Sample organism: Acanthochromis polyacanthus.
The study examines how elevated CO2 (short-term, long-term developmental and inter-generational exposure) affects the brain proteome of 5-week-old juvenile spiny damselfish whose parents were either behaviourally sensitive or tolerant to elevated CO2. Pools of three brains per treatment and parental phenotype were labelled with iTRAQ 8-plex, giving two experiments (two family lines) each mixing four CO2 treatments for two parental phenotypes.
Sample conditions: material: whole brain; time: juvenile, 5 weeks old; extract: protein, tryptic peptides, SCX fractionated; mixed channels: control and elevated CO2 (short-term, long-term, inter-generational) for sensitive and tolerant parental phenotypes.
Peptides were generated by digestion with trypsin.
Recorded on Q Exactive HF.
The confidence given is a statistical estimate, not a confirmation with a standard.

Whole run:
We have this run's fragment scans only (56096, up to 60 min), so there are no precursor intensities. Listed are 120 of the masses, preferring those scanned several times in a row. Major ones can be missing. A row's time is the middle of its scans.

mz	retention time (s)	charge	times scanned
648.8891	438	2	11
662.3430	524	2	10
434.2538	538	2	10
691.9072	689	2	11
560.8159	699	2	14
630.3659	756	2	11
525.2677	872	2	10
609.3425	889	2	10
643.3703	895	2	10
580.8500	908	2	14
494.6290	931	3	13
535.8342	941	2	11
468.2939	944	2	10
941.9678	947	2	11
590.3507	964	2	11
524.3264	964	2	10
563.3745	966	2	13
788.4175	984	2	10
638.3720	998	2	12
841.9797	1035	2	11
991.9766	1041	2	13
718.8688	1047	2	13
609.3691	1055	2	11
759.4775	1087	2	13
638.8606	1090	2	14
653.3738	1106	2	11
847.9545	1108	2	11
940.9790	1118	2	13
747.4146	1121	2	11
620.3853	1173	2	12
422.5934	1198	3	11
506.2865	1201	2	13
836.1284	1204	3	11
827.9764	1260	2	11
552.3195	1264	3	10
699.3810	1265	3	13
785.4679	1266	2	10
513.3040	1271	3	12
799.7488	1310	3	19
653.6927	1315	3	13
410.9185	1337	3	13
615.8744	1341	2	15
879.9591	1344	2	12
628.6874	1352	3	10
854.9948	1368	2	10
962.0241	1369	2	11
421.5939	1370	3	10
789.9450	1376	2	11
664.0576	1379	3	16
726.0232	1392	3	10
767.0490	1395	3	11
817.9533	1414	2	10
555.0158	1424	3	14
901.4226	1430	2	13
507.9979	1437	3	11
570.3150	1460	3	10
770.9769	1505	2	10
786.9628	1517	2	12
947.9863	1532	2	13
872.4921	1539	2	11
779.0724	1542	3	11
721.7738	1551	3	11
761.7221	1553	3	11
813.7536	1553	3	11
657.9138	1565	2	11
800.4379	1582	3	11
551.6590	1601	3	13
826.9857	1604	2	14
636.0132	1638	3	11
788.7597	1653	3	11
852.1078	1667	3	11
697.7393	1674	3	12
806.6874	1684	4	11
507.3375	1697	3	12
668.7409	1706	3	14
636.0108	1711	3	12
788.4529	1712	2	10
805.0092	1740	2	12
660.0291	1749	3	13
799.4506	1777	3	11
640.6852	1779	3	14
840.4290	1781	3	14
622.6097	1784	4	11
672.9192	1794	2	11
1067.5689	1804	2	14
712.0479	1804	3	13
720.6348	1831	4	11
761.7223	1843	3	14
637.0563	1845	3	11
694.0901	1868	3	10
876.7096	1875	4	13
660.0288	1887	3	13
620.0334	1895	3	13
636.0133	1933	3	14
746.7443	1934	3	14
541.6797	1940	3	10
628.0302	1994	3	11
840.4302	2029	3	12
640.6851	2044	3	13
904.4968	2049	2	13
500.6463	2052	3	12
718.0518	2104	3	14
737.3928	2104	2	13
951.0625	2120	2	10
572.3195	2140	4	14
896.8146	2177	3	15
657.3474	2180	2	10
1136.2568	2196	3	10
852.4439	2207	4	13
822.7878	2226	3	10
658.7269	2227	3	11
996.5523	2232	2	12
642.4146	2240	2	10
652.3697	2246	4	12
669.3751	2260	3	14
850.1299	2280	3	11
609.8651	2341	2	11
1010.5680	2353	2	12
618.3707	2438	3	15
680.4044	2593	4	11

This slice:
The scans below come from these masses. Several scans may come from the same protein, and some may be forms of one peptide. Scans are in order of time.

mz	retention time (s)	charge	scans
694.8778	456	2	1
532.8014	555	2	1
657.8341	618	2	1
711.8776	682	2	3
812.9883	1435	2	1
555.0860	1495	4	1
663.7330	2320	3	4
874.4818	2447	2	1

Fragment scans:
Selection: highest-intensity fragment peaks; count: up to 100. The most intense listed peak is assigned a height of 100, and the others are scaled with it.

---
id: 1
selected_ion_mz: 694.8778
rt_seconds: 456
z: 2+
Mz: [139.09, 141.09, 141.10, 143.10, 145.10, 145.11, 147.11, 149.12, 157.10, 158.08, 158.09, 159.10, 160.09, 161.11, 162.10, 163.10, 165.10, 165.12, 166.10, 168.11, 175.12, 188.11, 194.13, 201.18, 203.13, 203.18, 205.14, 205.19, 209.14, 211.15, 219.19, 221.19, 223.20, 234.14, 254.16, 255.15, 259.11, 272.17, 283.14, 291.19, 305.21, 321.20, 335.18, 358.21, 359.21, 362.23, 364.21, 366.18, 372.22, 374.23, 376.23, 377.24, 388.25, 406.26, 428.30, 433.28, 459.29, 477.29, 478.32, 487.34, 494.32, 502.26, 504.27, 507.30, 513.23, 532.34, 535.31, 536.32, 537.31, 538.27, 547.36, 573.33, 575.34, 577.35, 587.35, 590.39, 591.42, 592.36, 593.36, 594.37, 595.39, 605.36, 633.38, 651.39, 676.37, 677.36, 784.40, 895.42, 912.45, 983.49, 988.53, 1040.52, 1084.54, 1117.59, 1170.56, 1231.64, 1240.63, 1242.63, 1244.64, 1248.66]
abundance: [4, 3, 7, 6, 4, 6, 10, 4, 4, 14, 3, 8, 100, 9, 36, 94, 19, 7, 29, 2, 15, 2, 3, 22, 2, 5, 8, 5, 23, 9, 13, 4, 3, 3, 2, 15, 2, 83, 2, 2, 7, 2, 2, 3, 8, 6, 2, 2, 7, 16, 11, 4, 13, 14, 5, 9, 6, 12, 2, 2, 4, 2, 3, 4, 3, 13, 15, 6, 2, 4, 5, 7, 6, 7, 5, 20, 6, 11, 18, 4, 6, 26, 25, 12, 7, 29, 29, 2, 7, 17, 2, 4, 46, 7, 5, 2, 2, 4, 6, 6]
Peptide: [+304.2054]-TAQPANTEPR
Confidence in the match: 0.99
Protein: Talin 1 (A0A3Q1HIA5)
Assignments: 272.17: y(2)+, 784.40: y(7)+, 605.36: b(3)+, 983.49: y(9)+, 175.12: y(1)+, 255.15: y(2)-NH3+, 406.26: b(1)+, 477.29: b(2)+, 1117.59: b(8)+, 912.45: y(8)+, 305.21: cleaved tag, 459.29: b(2)-H2O+, 587.35: b(3)-H2O+, 513.23: PANTE internal, 158.09: y(1)-NH3+, 254.16: y(2)-H2O+, 988.53: b(7)+, 502.26: y(4)+, 283.14: PAN internal

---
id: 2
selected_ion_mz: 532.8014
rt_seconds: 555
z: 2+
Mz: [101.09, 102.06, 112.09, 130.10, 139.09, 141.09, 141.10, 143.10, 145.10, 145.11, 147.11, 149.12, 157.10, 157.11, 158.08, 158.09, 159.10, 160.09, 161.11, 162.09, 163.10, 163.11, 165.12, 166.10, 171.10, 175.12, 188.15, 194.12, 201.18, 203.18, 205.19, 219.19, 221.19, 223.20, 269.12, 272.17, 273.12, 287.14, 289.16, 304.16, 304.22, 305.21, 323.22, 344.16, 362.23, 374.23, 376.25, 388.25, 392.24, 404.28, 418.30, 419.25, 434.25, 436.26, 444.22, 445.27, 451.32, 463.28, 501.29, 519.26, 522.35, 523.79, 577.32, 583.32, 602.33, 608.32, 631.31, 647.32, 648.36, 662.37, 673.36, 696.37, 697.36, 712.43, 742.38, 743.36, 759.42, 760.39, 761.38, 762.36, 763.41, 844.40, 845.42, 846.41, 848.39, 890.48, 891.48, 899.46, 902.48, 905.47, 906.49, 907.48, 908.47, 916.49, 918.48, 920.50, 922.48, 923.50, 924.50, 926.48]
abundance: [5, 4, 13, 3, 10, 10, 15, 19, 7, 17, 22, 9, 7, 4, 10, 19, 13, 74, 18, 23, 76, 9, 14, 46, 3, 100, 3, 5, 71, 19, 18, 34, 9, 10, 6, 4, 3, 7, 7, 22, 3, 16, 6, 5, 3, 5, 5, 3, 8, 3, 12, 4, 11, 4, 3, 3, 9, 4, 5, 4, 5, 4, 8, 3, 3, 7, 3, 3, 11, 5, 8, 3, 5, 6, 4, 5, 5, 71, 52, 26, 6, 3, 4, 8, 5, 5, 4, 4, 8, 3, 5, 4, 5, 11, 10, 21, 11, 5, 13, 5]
Peptide: [+304.2054]-SANALER
Confidence in the match: 0.99
Protein: Inositol polyphosphate-4-phosphatase type I A (A0A3Q1F7B6)
Assignments: 175.12: y(1)+, 304.16: y(2)+, 158.09: y(1)-NH3+, 112.09: imm. R-NH3, 648.36: b(4)+, 577.32: b(3)+, 392.24: b(1)+, 673.36: y(6)+, 287.14: y(2)-NH3+, 890.48: b(6)+, 157.11: y(1)-H2O+, 463.28: b(2)+, 102.06: imm. E, 523.79: p-H2O++, 445.27: b(2)-H2O+, 602.33: y(5)+

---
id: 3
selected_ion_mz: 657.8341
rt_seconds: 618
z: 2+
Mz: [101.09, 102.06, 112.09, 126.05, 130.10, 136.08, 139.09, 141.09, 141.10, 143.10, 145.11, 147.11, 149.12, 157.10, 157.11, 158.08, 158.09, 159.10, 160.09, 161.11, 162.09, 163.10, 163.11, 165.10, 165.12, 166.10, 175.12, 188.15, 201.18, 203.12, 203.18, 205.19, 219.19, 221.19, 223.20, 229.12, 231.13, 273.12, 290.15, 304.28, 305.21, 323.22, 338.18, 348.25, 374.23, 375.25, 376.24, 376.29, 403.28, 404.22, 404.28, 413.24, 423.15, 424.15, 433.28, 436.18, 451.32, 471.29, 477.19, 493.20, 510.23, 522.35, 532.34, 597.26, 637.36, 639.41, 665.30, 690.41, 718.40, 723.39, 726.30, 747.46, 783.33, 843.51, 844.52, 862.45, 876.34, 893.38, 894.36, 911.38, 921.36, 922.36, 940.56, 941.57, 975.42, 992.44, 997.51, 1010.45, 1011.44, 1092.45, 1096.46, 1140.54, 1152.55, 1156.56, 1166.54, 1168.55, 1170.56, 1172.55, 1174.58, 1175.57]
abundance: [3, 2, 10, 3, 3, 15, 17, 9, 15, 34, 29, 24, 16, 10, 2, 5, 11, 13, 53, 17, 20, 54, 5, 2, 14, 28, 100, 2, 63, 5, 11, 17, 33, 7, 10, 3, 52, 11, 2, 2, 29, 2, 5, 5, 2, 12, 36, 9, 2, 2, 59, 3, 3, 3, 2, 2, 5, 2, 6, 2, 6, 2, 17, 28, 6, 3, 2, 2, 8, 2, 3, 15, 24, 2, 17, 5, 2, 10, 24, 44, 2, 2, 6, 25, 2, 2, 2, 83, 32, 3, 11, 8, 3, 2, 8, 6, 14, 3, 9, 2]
Peptide: [+304.2054]-VQGESGYDR
Confidence in the match: 0.99
Protein: Inositol polyphosphate-4-phosphatase type I A (A0A3Q1F7B6)
Assignments: 175.12: y(1)+, 404.28: b(1)+, 911.38: y(8)+, 305.21: cleaved tag, 597.26: y(5)+, 783.33: y(7)+, 894.36: y(8)-NH3+, 532.34: b(2)+, 136.08: imm. Y, 273.12: y(2)-NH3+, 158.09: y(1)-NH3+, 112.09: imm. R-NH3, 893.38: y(8)-H2O+, 376.29: a(1)+, 1140.54: b(8)+, 718.40: b(4)+, 510.23: y(4)+, 862.45: b(6)+, 423.15: SGYD internal, 726.30: y(6)+, 690.41: a(4)+, 157.11: y(1)-H2O+, 290.15: y(2)+, 493.20: y(4)-NH3+, 102.06: imm. E, 436.18: y(3)-NH3+

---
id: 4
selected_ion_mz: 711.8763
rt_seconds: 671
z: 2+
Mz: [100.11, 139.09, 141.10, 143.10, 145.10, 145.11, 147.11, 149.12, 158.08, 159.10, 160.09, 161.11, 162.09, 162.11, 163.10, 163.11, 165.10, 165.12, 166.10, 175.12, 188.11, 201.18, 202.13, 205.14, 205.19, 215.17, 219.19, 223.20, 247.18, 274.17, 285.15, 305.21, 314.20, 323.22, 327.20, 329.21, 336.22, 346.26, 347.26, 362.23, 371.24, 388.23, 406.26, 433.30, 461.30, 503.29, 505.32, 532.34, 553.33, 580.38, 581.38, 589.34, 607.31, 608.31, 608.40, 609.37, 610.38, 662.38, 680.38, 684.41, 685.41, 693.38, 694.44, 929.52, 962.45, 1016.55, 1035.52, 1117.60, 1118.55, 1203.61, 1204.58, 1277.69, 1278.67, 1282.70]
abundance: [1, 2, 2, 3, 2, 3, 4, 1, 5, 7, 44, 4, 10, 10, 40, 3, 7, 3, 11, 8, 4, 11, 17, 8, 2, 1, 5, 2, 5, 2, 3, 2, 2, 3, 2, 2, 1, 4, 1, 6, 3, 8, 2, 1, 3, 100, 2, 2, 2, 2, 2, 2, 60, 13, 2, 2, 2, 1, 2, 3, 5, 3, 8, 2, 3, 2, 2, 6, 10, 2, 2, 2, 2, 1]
Peptide: [+304.2054]-GVAATTDDAAAR
Confidence in the match: 0.90
Protein: Talin 1 (A0A3Q1HIA5)
Assignments: 175.12: y(1)+, 388.23: y(4)+, 362.23: b(1)+, 962.45: y(10)+, 461.30: b(2)+, 532.34: b(3)+, 305.21: cleaved tag, 1035.52: b(8)+, 433.30: a(2)+

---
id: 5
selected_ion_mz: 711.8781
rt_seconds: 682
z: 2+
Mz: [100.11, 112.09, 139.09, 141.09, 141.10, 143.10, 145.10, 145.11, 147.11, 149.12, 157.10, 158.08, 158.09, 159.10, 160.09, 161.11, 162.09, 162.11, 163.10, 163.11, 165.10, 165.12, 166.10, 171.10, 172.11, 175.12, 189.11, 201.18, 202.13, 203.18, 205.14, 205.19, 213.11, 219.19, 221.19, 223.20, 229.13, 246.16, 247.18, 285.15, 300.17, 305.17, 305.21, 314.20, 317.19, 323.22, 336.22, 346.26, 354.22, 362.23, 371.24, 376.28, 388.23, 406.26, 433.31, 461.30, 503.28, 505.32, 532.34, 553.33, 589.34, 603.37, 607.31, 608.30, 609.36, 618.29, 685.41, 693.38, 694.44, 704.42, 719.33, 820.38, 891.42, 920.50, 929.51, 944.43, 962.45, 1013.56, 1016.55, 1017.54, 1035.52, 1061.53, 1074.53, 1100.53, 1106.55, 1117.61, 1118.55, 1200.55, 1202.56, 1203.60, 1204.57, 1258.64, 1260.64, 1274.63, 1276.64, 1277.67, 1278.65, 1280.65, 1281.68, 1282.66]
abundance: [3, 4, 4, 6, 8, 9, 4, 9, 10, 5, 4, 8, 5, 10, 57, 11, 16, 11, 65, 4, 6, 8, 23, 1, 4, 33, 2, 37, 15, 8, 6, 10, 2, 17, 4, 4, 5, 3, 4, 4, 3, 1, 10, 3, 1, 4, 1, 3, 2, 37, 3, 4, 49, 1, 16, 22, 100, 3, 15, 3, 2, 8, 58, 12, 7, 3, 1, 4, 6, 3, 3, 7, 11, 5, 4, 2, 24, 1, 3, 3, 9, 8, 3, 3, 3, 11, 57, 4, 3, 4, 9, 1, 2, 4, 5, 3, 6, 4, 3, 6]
The same precursor as scan 4 and at about the same time. Recurring here: that scan's b(1)+, b(2)+, b(3)+, b(8)+, y(1)+, y(4)+ and y(10)+.
Peptide: [+304.2054]-GVAATTDDAAAR
Confidence in the match: 0.99
Protein: Talin 1 (A0A3Q1HIA5)
Assignments: 388.23: y(4)+, 362.23: b(1)+, 175.12: y(1)+, 962.45: y(10)+, 461.30: b(2)+, 433.31: a(2)+, 532.34: b(3)+, 891.42: y(9)+, 305.21: cleaved tag, 1035.52: b(8)+, 603.37: b(4)+, 1061.53: y(11)+, 820.38: y(8)+, 229.13: y(2)-NH3+, 920.50: b(7)+, 158.09: y(1)-NH3+, 112.09: imm. R-NH3, 246.16: y(2)+, 719.33: y(7)+, 704.42: b(5)+, 300.17: y(3)-NH3+, 618.29: y(6)+, 1106.55: b(9)+, 944.43: y(10)-H2O+, 317.19: y(3)+

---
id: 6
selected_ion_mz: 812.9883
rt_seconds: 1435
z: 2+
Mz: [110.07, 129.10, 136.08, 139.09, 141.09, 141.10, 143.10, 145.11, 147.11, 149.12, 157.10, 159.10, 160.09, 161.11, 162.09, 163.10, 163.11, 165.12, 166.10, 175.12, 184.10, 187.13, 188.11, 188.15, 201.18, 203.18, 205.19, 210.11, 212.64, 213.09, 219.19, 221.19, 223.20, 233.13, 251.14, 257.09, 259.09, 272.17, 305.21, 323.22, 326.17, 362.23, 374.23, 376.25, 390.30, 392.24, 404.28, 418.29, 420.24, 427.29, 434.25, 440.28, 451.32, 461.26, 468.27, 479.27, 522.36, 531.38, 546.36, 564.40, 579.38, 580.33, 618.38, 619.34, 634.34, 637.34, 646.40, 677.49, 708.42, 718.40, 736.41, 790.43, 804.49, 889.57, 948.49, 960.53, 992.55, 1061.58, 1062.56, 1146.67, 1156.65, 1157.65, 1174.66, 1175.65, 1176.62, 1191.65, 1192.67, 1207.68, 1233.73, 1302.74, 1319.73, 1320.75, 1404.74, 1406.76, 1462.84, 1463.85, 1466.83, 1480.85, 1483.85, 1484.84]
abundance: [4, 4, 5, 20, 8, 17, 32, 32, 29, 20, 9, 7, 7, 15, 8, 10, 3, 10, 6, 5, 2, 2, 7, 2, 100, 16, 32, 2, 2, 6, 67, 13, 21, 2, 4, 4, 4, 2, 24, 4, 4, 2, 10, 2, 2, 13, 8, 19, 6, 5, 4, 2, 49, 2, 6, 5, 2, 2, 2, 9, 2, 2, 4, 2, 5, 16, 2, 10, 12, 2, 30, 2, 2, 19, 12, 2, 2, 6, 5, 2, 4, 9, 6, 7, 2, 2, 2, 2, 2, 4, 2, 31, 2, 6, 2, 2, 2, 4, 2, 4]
Peptide: [+304.2054]-SSTGVPDLLK[+304.2054]
Confidence in the match: 0.99
Protein: Inositol polyphosphate-4-phosphatase type I A (A0A3Q1F7B6)
Assignments: 451.32: y(1)+, 736.41: b(5)+, 305.21: cleaved tag, 889.57: y(5)+, 637.34: b(4)+, 392.24: b(1)+, 708.42: a(5)+, 948.49: b(7)+, 677.49: y(3)+, 564.40: y(2)+, 1174.66: b(9)+, 1061.58: b(8)+, 479.27: b(2)+, 326.17: PDL internal, 1156.65: b(9)-H2O+, 580.33: b(3)+, 718.40: b(5)-H2O+, 1233.73: y(9)+, 619.34: b(4)-H2O+, 461.26: b(2)-H2O+, 804.49: p-NH3++, 1146.67: a(9)+

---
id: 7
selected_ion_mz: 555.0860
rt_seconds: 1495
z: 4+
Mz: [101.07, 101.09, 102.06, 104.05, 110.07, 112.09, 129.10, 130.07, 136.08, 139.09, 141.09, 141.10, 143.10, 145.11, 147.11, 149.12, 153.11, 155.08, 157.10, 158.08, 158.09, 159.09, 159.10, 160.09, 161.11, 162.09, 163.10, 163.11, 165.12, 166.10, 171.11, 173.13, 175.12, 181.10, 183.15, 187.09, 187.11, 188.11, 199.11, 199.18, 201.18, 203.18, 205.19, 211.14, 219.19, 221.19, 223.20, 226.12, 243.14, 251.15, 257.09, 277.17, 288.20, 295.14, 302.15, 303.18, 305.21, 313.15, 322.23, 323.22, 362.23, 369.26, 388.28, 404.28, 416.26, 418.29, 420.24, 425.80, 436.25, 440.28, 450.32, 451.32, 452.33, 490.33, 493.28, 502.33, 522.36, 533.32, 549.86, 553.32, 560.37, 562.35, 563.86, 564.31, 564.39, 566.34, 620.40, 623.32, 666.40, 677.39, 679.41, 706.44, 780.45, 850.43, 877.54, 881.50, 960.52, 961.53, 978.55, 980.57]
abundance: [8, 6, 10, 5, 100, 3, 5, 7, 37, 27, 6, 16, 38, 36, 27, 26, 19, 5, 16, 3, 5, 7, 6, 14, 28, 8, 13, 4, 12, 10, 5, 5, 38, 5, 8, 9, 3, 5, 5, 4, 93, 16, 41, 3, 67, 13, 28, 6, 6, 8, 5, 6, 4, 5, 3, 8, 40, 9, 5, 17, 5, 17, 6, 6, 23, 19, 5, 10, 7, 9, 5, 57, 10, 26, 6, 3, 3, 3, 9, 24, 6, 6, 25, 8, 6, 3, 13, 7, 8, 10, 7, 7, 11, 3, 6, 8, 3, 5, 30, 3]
Peptide: [+304.2054]-K[+304.2054]LEFIPTNLHIQR
Confidence in the match: 0.99
Protein: Inositol polyphosphate-4-phosphatase type I A (A0A3Q1F7B6)
Assignments: 110.07: imm. H, 305.21: cleaved tag, 175.12: y(1)+, 978.55: y(8)+, 490.33: b(3)++, 563.86: b(4)++, 553.32: y(4)+, 416.26: y(3)+, 369.26: b(1)++, 620.40: b(5)++, 780.45: y(6)+, 102.06: imm. E, 425.80: b(2)++, 313.15: PTN internal, 101.07: imm. Q, 303.18: y(2)+, 666.40: y(5)+, 881.50: y(7)+, 277.17: y(4)++, 961.53: y(8)-NH3+, 295.14: PTN-H2O internal, 158.09: y(1)-NH3+, 960.52: y(8)-H2O+, 112.09: imm. R-NH3

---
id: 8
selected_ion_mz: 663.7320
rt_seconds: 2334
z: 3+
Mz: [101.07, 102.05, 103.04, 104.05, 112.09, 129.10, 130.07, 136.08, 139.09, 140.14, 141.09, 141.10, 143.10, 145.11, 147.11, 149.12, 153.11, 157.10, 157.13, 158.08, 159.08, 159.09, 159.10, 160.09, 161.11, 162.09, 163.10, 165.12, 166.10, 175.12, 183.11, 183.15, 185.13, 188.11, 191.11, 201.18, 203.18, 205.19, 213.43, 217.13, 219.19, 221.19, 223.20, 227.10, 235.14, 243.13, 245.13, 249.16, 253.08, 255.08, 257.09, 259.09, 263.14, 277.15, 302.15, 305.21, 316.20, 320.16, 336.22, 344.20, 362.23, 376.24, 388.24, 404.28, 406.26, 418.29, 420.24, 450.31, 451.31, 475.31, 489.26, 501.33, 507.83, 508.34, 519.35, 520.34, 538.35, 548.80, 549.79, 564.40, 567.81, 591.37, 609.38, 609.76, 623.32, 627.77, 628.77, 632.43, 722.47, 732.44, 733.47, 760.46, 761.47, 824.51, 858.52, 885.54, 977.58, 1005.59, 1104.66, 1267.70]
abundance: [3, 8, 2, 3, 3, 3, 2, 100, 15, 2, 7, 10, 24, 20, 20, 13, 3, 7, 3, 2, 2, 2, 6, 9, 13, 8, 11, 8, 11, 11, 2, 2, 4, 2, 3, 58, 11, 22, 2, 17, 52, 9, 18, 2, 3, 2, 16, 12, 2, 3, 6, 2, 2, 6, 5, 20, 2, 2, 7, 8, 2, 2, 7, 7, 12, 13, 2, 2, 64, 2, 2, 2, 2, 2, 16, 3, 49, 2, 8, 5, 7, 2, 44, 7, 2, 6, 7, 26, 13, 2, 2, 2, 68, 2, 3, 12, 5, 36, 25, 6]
Peptide: [+304.2054]-TLIEPFVYLASK[+304.2054]
Confidence in the match: 0.99
Protein: NF-kappa-B inhibitor-interacting Ras-like protein 2 (A0A3Q1FM21)
Assignments: 136.08: imm. Y, 761.47: b(4)+, 451.31: y(1)+, 538.35: y(2)+, 609.38: y(3)+, 1005.59: b(6)+, 632.43: b(3)+, 1104.66: b(7)+, 305.21: cleaved tag, 217.13: PF-CO internal, 519.35: b(2)+, 245.13: PF internal, 722.47: y(4)+, 249.16: YL-CO internal, 406.26: b(1)+, 885.54: y(5)+, 102.05: imm. E, 344.20: PFV internal, 277.15: YL internal, 185.13: LA internal, 520.34: y(2)-H2O+, 858.52: b(5)+, 157.13: LA-CO internal, 733.47: a(4)+, 591.37: y(3)-H2O+, 501.33: b(2)-H2O+, 243.13: IE internal, 227.10: EP internal, 159.08: AS internal

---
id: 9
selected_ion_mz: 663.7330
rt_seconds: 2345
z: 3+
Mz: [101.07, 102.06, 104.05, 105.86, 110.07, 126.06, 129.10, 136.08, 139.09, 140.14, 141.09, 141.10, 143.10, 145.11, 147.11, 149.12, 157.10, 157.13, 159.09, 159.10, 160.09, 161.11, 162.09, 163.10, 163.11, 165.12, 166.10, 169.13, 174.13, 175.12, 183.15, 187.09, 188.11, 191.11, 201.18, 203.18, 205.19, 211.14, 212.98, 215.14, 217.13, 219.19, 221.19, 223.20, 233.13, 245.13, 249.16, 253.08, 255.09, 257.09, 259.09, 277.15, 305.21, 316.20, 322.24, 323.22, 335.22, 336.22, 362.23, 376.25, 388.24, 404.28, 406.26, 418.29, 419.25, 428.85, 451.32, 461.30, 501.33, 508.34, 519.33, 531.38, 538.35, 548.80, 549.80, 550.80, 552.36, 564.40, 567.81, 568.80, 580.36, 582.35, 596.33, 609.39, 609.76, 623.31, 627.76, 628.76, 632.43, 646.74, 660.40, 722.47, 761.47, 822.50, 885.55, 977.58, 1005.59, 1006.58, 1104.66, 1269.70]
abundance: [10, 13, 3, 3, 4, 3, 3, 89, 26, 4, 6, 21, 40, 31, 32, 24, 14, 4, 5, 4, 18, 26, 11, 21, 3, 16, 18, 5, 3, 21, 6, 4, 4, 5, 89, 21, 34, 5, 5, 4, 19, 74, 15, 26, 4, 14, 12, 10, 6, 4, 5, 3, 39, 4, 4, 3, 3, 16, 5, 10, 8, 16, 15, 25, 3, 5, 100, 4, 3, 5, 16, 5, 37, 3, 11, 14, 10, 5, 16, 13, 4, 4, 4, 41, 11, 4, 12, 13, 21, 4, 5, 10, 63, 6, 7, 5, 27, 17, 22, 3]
The same precursor as scan 8 and at about the same time. Recurring here: scan 8's b(3)+, b(4)+, b(6)+, b(7)+, y(1)+, y(2)+, y(3)+ and y(4)+.
Peptide: [+304.2054]-TLIEPFVYLASK[+304.2054]
Confidence in the match: 0.99
Protein: NF-kappa-B inhibitor-interacting Ras-like protein 2 (A0A3Q1FM21)
Assignments: 451.32: y(1)+, 136.08: imm. Y, 761.47: b(4)+, 609.39: y(3)+, 305.21: cleaved tag, 538.35: y(2)+, 1005.59: b(6)+, 1104.66: b(7)+, 632.43: b(3)+, 406.26: b(1)+, 102.06: imm. E, 722.47: y(4)+, 501.33: b(2)-H2O+

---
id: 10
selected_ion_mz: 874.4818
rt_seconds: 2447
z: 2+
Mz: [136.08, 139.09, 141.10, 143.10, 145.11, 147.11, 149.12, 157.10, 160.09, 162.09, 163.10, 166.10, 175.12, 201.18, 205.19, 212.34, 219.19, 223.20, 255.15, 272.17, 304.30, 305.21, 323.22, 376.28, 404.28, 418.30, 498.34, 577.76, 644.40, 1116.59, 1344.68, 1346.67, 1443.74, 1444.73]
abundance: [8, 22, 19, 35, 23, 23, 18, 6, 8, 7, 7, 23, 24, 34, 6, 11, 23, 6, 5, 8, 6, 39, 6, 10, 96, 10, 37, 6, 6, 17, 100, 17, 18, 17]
Peptide: [+304.2054]-VPMPGAMFDLLPR
Confidence in the match: 0.85
Not ruled out: none of these, 0.15
Protein: Inositol polyphosphate-4-phosphatase type I A (A0A3Q1F7B6)
Assignments: 1344.68: y(12)+, 404.28: b(1)+, 305.21: cleaved tag, 498.34: y(4)+, 175.12: y(1)+, 1116.59: y(10)+, 376.28: a(1)+, 272.17: y(2)+, 255.15: y(2)-NH3+

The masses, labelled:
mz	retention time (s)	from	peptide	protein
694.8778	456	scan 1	[+304.2054]-TAQPANTEPR	Talin 1 (A0A3Q1HIA5)
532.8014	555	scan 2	[+304.2054]-SANALER	Inositol polyphosphate-4-phosphatase type I A (A0A3Q1F7B6)
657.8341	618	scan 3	[+304.2054]-VQGESGYDR	Inositol polyphosphate-4-phosphatase type I A (A0A3Q1F7B6)
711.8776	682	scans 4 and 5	[+304.2054]-GVAATTDDAAAR	Talin 1 (A0A3Q1HIA5)
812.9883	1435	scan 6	[+304.2054]-SSTGVPDLLK[+304.2054]	Inositol polyphosphate-4-phosphatase type I A (A0A3Q1F7B6)
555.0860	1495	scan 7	[+304.2054]-K[+304.2054]LEFIPTNLHIQR	Inositol polyphosphate-4-phosphatase type I A (A0A3Q1F7B6)
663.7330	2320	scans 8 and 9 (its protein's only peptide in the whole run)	[+304.2054]-TLIEPFVYLASK[+304.2054]	NF-kappa-B inhibitor-interacting Ras-like protein 2 (A0A3Q1FM21) (rests on one peptide)
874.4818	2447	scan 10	[+304.2054]-VPMPGAMFDLLPR	Inositol polyphosphate-4-phosphatase type I A (A0A3Q1F7B6)

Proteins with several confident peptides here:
- Scans 1, 4 and 5: 2 peptides of Talin 1 (A0A3Q1HIA5). These scans cover residues 625-634 and 1157-1168 of its 2562 residues.
- Scans 2, 3, 6, 7 and 10: 5 peptides of Inositol polyphosphate-4-phosphatase type I A (A0A3Q1F7B6). These scans cover residues 330-342, 345-353, 442-448, 757-769 and 836-845 of its 962 residues.